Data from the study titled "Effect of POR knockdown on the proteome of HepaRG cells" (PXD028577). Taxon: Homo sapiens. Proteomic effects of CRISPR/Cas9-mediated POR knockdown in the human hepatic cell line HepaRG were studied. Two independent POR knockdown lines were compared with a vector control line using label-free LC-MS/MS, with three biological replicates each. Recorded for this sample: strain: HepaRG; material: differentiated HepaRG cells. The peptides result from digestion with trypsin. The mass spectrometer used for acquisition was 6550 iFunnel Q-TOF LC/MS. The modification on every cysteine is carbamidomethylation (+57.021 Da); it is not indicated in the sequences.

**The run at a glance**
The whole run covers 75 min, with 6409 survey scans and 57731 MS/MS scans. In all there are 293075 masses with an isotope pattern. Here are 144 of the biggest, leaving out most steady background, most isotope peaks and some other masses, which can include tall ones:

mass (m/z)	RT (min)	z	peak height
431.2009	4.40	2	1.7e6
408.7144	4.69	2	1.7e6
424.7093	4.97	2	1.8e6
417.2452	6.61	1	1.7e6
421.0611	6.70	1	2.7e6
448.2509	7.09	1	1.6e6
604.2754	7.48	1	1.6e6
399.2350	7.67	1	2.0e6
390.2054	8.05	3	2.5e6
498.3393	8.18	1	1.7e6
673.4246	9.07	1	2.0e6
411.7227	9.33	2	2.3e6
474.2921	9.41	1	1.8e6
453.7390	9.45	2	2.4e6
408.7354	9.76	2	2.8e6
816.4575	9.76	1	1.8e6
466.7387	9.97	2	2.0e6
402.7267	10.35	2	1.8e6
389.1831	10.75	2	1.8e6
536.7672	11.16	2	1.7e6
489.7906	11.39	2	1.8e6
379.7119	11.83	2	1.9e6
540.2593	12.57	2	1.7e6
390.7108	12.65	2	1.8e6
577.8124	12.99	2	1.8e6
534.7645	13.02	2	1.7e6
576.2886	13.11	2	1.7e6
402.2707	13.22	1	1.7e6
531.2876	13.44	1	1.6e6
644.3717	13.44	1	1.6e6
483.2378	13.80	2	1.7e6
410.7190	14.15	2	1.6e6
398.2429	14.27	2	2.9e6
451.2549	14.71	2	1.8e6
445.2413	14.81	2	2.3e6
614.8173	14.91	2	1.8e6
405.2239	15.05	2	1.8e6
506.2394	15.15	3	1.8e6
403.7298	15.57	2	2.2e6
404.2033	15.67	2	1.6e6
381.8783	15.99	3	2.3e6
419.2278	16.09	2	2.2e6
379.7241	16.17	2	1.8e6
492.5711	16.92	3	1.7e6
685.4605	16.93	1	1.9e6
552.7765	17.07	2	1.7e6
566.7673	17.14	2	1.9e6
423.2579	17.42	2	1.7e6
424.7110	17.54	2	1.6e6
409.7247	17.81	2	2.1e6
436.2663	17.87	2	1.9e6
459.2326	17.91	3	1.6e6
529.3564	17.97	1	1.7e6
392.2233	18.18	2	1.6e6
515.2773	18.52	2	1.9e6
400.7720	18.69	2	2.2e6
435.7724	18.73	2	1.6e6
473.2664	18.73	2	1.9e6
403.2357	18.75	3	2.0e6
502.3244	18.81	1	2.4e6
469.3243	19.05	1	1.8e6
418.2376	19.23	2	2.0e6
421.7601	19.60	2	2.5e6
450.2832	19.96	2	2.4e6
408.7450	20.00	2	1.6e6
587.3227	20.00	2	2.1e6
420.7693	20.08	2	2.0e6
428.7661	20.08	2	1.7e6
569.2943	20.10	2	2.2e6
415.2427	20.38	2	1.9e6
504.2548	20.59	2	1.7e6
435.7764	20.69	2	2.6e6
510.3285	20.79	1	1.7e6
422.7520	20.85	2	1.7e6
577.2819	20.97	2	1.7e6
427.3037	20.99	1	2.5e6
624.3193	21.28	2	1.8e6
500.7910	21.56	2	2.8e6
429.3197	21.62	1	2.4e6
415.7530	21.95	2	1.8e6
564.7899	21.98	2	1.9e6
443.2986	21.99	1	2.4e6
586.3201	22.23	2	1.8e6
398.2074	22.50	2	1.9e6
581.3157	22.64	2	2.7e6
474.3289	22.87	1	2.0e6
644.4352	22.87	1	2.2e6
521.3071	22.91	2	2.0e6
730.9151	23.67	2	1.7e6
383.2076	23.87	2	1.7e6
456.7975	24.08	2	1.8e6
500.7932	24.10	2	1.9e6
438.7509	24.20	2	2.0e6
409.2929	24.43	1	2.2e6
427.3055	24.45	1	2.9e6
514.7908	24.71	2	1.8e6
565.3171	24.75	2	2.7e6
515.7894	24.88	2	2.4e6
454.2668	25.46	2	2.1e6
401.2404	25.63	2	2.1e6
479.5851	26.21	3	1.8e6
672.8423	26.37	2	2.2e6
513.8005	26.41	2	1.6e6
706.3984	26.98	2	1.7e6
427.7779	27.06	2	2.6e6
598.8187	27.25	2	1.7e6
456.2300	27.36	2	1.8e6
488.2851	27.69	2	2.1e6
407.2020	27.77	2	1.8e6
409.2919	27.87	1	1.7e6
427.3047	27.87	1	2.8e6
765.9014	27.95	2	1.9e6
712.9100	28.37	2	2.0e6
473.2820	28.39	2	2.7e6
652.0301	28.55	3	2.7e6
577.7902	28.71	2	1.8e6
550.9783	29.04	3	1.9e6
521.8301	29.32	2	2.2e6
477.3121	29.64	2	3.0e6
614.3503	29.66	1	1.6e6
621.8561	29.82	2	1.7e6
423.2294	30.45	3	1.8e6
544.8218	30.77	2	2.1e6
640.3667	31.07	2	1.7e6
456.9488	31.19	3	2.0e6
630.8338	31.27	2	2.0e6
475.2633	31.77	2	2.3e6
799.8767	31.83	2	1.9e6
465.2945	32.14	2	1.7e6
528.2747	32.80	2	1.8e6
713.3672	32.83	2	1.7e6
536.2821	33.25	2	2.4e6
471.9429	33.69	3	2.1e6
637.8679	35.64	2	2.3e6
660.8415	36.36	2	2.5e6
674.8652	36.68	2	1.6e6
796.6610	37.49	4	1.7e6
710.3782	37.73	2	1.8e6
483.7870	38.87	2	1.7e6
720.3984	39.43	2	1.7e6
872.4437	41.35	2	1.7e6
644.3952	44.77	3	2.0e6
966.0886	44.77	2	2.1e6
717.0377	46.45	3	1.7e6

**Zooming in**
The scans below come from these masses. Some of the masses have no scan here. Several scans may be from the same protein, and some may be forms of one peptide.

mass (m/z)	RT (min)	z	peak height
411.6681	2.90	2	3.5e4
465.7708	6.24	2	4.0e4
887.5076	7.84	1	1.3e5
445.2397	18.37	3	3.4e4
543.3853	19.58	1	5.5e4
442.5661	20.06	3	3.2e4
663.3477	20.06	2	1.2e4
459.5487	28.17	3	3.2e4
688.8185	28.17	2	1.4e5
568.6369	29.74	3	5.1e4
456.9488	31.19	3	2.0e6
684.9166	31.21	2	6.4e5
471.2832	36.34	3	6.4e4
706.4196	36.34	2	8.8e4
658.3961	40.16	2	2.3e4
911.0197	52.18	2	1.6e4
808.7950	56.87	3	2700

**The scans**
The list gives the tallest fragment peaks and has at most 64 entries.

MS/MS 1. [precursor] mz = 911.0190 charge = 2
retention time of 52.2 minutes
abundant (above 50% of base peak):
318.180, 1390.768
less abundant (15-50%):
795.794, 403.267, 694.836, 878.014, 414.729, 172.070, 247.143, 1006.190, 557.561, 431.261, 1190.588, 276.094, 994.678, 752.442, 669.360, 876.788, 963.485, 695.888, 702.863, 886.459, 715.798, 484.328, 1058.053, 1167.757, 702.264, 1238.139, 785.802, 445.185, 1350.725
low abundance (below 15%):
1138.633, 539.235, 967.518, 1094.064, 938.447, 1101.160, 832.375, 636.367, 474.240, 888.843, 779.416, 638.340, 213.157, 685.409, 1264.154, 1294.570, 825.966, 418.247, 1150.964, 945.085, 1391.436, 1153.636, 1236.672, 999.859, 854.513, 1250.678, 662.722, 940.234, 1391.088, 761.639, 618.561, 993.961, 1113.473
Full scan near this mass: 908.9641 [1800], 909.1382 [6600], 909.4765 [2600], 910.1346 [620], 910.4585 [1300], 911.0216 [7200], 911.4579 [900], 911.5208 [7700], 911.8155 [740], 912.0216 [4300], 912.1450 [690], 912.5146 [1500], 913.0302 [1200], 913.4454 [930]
Best match: FVALPGVAVSMLNVYLK (prob. 0.70)
From: Cytochrome c oxidase subunit 6A1, mitochondrial (COX6A1, P12074), if the peptide is right
Fragment matches: b2 at 247.14, b3 at 318.18, a4 at 403.27, b4 at 431.26, y5 at 636.37, y13²⁺ at 695.89, b9 at 854.51, y8 at 967.52, y13 at 1390.77

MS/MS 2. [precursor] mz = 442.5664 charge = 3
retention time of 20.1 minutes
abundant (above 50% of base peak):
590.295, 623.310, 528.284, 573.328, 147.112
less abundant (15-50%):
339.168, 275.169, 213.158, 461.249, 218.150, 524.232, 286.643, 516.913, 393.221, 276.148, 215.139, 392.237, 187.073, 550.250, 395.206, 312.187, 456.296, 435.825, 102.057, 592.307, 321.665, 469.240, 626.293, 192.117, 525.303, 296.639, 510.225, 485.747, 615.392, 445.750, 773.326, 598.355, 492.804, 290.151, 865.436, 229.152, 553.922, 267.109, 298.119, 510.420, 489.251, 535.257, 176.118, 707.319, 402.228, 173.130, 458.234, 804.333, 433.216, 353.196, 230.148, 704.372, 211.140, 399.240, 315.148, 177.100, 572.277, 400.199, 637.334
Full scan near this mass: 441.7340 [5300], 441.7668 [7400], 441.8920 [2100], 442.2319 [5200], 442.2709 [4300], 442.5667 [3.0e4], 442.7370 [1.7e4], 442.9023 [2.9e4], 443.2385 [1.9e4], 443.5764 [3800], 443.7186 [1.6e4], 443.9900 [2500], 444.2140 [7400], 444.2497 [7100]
Best match: ISHGEVLEWQK (prob. 0.99)
From: Serrate RNA effector molecule homolog (SRRT, Q9BXP5)
Fragment matches: y1 at 147.11, a2 at 173.13, y2 at 275.17, y4-H2O²⁺ at 286.64, b4 at 395.21, b8²⁺ at 433.22, y3 at 461.25, y8-H2O²⁺ at 485.75, y4-H2O at 572.28, y4 at 590.30, b6 at 623.31, b8 at 865.44

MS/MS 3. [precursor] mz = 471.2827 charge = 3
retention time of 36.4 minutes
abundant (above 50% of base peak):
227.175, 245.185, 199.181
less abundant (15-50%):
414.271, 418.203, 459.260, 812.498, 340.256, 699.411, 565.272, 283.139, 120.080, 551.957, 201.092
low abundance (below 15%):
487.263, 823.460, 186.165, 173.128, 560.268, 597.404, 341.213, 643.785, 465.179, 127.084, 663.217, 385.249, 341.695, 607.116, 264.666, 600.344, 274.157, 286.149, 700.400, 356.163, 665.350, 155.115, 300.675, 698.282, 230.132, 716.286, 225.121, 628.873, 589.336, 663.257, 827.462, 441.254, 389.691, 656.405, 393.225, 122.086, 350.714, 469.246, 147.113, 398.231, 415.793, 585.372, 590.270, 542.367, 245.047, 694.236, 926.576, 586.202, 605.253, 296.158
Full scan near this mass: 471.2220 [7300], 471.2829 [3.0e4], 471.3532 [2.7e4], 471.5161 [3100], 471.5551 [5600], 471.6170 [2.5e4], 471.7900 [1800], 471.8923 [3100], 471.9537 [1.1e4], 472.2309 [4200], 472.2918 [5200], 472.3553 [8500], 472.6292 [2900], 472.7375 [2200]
Best match: LLEMILNK[Carbamyl]PGLK (prob. 0.90)
From: Aldo-keto reductase family 1 member C2 (AKR1C2, P52895)
Fragment matches: y2-NH3²⁺ at 122.09, y1 at 147.11, a2 at 199.18, b2 at 227.18, y6-NH3²⁺ at 341.70, y4 at 414.27, a4 at 459.26, b4-H2O at 469.25, b4 at 487.26, y5 at 585.37, b5 at 600.34, y6 at 699.41, y7 at 812.50, b7 at 827.46

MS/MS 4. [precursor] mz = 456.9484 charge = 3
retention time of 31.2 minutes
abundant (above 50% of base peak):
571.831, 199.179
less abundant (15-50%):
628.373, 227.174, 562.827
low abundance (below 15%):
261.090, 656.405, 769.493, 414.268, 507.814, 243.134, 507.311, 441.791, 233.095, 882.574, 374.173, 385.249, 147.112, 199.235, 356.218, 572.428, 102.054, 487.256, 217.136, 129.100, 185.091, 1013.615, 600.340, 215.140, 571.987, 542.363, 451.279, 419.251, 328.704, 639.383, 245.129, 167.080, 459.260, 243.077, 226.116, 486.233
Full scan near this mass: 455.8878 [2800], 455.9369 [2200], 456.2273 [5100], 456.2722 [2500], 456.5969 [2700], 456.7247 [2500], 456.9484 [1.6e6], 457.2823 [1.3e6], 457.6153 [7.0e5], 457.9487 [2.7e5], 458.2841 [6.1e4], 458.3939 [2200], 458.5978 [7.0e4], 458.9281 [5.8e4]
Compared with scan 3, this peptide measures about 43.00 Da lighter. Shared peaks include that scan's b2, b4, b5, y1 and y4. Moved by the same mass: that scan's y5 to 542.36, y6 to 656.41, y7 to 769.49.
Best match: LLEMILNKPGLK (prob. 0.99)
From: Aldo-keto reductase family 1 member C2 (AKR1C2, P52895)
Fragment matches: imm. E at 102.05, y1-H2O at 129.10, y1 at 147.11, a2 at 199.18, int. LE-CO at 215.14, int. MI-CO at 217.14, b2 at 227.17, int. EM-CO at 233.10, int. EM-H2O at 243.08, int. LE at 243.13, int. MI at 245.13, int. EM at 261.09, y6²⁺ at 328.70, b3 at 356.22, int. LEM at 374.17, y7²⁺ at 385.25, y4 at 414.27, y11³⁺ at 419.25, y8²⁺ at 441.79, a4 at 459.26, b4 at 487.26, y9²⁺ at 507.31, y9²⁺ iso1 at 507.81, y5 at 542.36, y10-H2O²⁺ at 562.83, y10²⁺ at 571.83, b5 at 600.34, y11²⁺ at 628.37, y6-NH3 at 639.38, y6 at 656.41, y7 at 769.49, y8 at 882.57, y9 at 1013.62

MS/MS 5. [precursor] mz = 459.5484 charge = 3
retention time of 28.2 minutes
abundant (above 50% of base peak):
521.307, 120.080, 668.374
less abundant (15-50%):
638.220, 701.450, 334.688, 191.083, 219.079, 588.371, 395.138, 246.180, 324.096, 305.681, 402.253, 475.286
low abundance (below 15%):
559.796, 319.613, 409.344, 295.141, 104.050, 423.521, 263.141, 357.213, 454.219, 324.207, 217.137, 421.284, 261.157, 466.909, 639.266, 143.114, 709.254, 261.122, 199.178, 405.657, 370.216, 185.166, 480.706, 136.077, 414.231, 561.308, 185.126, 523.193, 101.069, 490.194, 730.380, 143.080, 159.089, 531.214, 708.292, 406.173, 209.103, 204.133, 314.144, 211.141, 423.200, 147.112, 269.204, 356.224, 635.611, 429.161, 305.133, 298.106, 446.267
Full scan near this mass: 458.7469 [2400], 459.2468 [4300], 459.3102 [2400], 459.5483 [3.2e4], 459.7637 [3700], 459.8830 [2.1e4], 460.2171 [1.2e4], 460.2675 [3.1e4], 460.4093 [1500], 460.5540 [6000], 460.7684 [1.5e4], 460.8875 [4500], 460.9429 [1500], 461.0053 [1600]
Best match: YCAQDAFFQVK (prob. 0.99)
From: Delta(3,5)-Delta(2,4)-dienoyl-CoA isomerase, mitochondrial (ECH1, Q13011)
Fragment matches: imm. Q at 101.07, imm. F at 120.08, imm. Y at 136.08, y1 at 147.11, y2 at 246.18, y4²⁺ at 261.16, int. FF at 295.14, b2 at 324.10, y5²⁺ at 334.69, y3-H2O at 356.22, y3-NH3 at 357.21, b3 at 395.14, int. FFQ at 423.20, y4 at 521.31, b4 at 523.19, b5 at 638.22, y5 at 668.37, b6 at 709.25

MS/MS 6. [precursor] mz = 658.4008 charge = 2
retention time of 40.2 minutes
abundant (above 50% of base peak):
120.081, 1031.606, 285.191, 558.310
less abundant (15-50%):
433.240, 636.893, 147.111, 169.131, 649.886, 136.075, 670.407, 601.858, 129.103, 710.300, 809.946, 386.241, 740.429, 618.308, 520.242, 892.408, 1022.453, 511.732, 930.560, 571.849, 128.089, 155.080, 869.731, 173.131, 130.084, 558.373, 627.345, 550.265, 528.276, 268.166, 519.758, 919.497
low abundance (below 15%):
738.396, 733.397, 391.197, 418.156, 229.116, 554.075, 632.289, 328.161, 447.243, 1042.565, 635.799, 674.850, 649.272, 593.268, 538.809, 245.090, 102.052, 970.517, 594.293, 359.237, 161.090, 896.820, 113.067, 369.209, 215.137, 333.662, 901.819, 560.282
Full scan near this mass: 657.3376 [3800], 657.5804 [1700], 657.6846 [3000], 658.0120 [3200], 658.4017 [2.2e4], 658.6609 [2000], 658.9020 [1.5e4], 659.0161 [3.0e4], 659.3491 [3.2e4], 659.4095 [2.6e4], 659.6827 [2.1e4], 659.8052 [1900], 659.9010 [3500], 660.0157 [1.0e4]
Best match: no reliable match

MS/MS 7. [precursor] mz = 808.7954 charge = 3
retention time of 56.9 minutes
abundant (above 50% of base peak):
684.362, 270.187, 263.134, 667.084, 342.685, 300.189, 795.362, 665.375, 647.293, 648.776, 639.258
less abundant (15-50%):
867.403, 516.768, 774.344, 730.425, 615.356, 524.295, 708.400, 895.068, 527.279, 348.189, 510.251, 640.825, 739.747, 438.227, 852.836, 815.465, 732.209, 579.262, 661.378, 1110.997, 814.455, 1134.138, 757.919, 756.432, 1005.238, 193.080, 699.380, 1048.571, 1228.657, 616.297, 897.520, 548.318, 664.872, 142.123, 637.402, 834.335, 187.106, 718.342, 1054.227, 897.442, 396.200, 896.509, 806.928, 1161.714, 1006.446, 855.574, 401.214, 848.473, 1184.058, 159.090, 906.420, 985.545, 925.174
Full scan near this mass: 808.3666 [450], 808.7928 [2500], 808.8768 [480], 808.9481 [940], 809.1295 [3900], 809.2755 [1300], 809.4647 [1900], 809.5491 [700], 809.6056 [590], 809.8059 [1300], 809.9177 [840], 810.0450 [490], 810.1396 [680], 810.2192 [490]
Best match: LRPFFWLSPLASLVIPPVTDR (prob. 0.90)
From: E3 ubiquitin-protein ligase TRIM4 (TRIM4, Q9C037)
Fragment matches: imm. W at 159.09, b2 at 270.19, y6²⁺ at 342.69, b8²⁺ at 524.30, b5 at 661.38, b11²⁺ at 664.87, y6 at 684.36, b12-H2O²⁺ at 699.38, b12²⁺ at 708.40, b13-NH3²⁺ at 756.43, b14²⁺ at 814.46, y8 at 896.51

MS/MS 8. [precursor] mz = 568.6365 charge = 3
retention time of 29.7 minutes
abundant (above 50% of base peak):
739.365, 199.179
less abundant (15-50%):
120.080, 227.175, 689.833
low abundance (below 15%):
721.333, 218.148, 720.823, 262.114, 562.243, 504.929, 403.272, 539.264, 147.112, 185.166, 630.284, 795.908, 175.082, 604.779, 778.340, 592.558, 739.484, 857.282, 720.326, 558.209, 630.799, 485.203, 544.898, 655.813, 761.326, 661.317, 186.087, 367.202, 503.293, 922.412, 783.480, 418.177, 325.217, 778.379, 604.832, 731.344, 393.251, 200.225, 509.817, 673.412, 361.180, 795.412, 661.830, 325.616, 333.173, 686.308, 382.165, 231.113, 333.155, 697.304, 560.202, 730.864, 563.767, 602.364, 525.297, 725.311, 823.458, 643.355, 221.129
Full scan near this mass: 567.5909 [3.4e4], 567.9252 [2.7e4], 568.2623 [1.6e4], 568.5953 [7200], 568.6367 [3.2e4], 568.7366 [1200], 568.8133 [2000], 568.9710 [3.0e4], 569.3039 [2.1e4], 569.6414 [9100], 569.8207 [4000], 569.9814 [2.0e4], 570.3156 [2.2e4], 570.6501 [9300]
Best match: LIVGLMRPPAYCDAK (prob. 0.99)
From: Annexin A6 (ANXA6, P08133)
Fragment matches: y1 at 147.11, a2 at 199.18, y2 at 218.15, b2 at 227.18, y3 at 333.17, y9²⁺ at 539.26, y10²⁺ at 604.78, y11²⁺ at 661.32, y12²⁺ at 689.83, y13²⁺ at 739.37, b7 at 783.48, y14²⁺ at 795.91

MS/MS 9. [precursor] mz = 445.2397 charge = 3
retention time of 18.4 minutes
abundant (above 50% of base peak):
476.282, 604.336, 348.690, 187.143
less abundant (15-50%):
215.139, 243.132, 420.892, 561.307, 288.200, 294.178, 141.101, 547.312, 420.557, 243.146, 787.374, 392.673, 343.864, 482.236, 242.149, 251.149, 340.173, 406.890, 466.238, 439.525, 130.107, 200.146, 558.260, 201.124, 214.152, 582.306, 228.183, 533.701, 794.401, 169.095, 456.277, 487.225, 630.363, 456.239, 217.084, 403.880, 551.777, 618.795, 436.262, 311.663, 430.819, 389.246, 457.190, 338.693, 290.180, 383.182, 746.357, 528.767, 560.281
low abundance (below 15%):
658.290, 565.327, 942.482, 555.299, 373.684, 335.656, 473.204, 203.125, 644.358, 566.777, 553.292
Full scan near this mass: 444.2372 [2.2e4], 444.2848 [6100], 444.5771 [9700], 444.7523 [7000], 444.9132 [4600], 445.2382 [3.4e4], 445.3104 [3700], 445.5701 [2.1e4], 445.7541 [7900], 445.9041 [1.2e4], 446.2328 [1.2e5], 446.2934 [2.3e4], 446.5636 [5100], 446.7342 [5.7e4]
Best match: TLIQNCGASTIR (prob. 0.90)
From: T-complex protein 1 subunit gamma (CCT3, P49368)
Fragment matches: a2 at 187.14, b2 at 215.14, y2 at 288.20, y7-H2O²⁺ at 373.68, y3 at 389.25, b4 at 456.28, y4 at 476.28, y5 at 547.31, y10-NH3²⁺ at 551.78, b5-NH3 at 553.29, y10²⁺ at 560.28, y6 at 604.34, y7-H2O at 746.36, b7 at 787.37

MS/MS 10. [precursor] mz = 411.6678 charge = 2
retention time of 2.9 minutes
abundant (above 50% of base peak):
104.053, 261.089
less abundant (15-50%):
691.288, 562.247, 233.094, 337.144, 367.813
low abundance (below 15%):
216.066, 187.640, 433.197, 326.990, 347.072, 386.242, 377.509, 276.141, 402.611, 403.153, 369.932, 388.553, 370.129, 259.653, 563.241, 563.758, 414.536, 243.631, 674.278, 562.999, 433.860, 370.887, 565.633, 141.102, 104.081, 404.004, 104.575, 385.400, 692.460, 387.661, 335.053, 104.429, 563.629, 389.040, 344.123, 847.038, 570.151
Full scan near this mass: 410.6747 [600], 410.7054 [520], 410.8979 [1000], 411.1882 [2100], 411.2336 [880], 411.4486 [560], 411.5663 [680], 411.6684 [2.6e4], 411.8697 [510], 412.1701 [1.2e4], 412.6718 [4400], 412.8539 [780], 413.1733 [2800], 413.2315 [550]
Best match: MEDEGNK (prob. 0.55)
From: Isoform 2 of Astrocytic phosphoprotein PEA-15 (PEA15, Q15121-2), if the peptide is right
Fragment matches: imm. M at 104.05, a2 at 233.09, b2 at 261.09, y6-H2O²⁺ at 337.14, p-NH3²⁺ at 403.15, y5 at 562.25, y6 at 691.29

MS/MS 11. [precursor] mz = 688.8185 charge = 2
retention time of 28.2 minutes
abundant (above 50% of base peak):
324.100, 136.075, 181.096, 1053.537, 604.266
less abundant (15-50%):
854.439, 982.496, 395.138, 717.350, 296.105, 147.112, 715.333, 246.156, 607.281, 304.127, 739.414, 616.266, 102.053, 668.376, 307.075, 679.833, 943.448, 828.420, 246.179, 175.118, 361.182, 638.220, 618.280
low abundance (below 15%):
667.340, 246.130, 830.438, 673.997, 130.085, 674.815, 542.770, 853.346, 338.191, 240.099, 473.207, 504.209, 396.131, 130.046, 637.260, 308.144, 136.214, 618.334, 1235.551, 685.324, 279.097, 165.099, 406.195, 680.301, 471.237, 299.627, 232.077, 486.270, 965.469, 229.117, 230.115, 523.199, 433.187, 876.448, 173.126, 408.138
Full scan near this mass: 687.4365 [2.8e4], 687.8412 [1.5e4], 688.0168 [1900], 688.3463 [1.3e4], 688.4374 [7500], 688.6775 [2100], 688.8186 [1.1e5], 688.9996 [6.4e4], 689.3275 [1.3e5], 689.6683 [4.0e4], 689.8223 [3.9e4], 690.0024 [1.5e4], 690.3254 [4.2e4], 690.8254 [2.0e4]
Same neutral mass as scan 5, in a different charge state and at about the same time. Shared peaks include that scan's b2, b3, b4, b5, y1, y2 and y5.
Best match: YCAQDAFFQVK (prob. 0.99)
From: Delta(3,5)-Delta(2,4)-dienoyl-CoA isomerase, mitochondrial (ECH1, Q13011)
Fragment matches: y1-NH3 at 130.09, imm. Y at 136.08, y1 at 147.11, int. CA at 232.08, y2 at 246.18, a2 at 296.11, b2 at 324.10, b3 at 395.14, b4 at 523.20, y10²⁺ at 607.28, b5 at 638.22, y5 at 668.38, p-NH3²⁺ at 680.30, y6 at 739.41, y7 at 854.44, y8-NH3 at 965.47, y8 at 982.50, y9 at 1053.54
Probable second peptide in the scan: RAEDGSVIDYELIDQDAR (3+, m/z 689.00): y1 at 175.12, y2 at 246.16, y3 at 361.18, y5 at 604.27, b6 at 616.27, b7 at 715.33, y6 at 717.35, b8 at 828.42, y7 at 830.44, b9 at 943.45, b11 at 1235.55

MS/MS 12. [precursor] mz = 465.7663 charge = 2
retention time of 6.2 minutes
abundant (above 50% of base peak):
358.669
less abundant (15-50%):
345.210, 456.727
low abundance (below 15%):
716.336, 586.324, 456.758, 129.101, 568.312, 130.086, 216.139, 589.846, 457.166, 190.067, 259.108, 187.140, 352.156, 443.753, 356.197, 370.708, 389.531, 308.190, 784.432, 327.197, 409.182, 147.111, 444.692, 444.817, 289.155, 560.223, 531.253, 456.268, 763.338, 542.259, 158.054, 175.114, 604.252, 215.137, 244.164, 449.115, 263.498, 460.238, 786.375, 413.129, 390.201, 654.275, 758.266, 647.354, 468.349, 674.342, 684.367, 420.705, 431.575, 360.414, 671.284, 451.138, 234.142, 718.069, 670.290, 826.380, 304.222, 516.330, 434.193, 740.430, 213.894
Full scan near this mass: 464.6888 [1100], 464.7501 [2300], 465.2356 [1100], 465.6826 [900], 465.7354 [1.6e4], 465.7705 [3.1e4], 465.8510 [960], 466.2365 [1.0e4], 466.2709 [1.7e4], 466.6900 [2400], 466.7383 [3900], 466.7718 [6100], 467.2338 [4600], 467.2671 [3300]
Best match: KAKEETPK (prob. 0.80)
From: E3 ubiquitin-protein ligase RBBP6 (RBBP6, Q7Z6E9), if the peptide is right
Fragment matches: y1-H2O at 129.10, y1-NH3 at 130.09, y1 at 147.11, y2 at 244.16, y3-H2O at 327.20, y3 at 345.21, p-H2O²⁺ at 456.76, b5-H2O at 568.31, b5 at 586.32, b7 at 784.43

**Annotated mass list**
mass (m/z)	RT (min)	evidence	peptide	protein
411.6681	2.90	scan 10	MEDEGNK (uncertain)	PEA15, if the peptide is right
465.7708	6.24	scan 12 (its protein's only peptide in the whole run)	KAKEETPK (uncertain)	RBBP6, if the peptide is right (rests on one peptide)
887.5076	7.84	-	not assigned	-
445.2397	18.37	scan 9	TLIQNCGASTIR	CCT3
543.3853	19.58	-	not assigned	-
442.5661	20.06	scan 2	ISHGEVLEWQK	SRRT
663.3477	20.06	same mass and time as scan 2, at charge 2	ISHGEVLEWQK	SRRT
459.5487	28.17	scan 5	YCAQDAFFQVK	ECH1
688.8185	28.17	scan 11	YCAQDAFFQVK	ECH1
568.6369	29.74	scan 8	LIVGLMRPPAYCDAK	ANXA6
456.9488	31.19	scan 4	LLEMILNKPGLK	AKR1C2
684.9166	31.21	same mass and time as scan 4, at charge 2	LLEMILNKPGLK	AKR1C2
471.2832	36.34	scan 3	LLEMILNK[Carbamyl]PGLK	AKR1C2
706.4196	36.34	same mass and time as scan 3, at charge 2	LLEMILNK[Carbamyl]PGLK	AKR1C2
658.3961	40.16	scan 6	not assigned	-
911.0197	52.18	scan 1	FVALPGVAVSMLNVYLK (uncertain)	COX6A1, if the peptide is right
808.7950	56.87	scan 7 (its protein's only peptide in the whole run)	LRPFFWLSPLASLVIPPVTDR	TRIM4 (rests on one peptide)